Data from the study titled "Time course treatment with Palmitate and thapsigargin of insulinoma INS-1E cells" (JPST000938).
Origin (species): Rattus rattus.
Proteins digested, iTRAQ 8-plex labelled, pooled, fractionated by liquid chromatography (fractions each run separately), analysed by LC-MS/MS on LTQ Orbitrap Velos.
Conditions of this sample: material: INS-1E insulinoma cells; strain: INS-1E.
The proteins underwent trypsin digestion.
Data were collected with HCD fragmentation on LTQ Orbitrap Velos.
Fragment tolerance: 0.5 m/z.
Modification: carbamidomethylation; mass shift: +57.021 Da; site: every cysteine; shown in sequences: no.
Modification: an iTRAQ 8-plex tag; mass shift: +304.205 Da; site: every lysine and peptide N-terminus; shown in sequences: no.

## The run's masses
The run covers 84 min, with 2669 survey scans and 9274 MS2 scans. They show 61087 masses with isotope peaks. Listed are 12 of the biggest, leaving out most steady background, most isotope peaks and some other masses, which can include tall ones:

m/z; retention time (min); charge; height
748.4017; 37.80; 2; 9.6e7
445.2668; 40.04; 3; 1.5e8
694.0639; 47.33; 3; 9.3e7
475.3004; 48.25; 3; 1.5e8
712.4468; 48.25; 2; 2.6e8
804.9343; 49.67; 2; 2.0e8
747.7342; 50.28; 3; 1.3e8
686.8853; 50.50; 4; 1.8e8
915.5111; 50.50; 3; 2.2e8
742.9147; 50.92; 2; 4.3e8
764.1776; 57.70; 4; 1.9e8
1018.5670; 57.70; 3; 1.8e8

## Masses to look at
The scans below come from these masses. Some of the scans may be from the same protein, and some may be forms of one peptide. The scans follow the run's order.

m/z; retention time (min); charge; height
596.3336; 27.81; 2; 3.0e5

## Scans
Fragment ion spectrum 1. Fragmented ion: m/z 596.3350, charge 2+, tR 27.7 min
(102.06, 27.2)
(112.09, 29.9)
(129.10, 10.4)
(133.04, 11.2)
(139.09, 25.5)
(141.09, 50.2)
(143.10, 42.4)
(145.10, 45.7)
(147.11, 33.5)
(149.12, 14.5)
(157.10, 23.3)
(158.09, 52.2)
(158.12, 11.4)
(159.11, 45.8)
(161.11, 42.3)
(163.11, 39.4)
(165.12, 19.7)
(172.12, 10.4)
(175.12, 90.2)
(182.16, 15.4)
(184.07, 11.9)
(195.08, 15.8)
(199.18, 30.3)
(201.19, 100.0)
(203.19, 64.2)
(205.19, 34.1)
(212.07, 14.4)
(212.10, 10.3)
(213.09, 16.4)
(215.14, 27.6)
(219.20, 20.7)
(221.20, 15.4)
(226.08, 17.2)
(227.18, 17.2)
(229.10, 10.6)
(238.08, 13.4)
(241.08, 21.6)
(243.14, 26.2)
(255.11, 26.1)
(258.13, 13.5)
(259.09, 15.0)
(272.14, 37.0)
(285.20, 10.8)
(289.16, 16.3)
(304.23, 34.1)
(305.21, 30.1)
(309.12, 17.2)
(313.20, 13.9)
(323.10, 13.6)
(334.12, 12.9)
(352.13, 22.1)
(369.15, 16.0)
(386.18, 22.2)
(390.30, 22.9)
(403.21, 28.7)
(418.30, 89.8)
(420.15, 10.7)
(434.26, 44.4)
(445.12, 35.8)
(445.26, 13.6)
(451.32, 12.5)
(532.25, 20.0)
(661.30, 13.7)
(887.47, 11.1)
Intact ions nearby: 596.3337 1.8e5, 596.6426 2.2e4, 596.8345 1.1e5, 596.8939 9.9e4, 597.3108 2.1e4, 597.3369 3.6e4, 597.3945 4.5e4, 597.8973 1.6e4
Candidate: ILEENNR, probability 90%
Fragment annotation: 175.12 y1, 289.16 y2, 403.21 y3, 532.25 y4, 661.30 y5, 418.30 b1, 157.10 y1-H2O, 386.18 y3-NH3, 390.30 a1

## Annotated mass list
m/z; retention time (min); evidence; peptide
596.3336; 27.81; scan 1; ILEENNR